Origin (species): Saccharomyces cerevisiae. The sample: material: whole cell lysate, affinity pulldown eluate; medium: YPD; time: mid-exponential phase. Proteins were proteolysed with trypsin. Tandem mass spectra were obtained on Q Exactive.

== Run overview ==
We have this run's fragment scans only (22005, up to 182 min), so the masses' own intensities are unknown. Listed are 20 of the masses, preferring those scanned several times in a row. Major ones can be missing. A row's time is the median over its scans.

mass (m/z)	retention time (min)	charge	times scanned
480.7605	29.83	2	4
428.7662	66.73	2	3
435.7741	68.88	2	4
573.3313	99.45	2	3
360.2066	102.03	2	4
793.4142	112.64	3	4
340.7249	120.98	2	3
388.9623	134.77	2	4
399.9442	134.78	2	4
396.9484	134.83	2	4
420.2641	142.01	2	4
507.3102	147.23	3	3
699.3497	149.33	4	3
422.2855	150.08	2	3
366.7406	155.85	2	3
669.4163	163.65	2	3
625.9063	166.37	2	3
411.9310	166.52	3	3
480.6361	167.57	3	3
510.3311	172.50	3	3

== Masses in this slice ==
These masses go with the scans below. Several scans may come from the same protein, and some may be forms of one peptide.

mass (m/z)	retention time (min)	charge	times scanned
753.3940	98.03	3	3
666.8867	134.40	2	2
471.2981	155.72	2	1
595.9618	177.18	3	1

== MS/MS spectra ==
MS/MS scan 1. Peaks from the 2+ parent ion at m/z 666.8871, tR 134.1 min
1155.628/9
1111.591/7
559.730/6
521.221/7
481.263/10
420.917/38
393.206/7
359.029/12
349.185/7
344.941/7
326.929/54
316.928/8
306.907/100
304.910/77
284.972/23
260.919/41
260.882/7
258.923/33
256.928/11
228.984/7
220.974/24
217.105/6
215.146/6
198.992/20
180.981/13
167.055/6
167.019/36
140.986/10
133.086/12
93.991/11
Possible sequences: no confident match

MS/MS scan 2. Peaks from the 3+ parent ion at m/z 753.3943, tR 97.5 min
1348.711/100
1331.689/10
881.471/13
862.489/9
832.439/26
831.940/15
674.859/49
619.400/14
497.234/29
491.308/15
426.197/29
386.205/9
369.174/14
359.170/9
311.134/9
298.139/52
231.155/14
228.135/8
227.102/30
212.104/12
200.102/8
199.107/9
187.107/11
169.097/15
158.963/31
Possible sequences: unknown

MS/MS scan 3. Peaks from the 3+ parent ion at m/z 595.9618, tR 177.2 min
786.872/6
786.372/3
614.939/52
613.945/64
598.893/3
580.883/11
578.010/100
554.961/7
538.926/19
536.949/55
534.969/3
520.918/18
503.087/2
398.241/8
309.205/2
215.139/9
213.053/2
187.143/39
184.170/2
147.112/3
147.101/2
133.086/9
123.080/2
Possible sequences: unidentified

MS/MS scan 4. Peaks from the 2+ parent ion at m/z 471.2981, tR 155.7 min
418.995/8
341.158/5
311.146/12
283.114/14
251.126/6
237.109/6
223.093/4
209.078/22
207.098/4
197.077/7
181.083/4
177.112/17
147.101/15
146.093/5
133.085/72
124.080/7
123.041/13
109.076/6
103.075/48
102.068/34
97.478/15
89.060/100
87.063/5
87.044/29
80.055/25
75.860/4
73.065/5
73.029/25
Possible sequences: no reliable match

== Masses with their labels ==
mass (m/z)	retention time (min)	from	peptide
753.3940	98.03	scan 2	unknown
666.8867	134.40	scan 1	unknown
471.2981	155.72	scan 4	unknown
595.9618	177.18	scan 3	unknown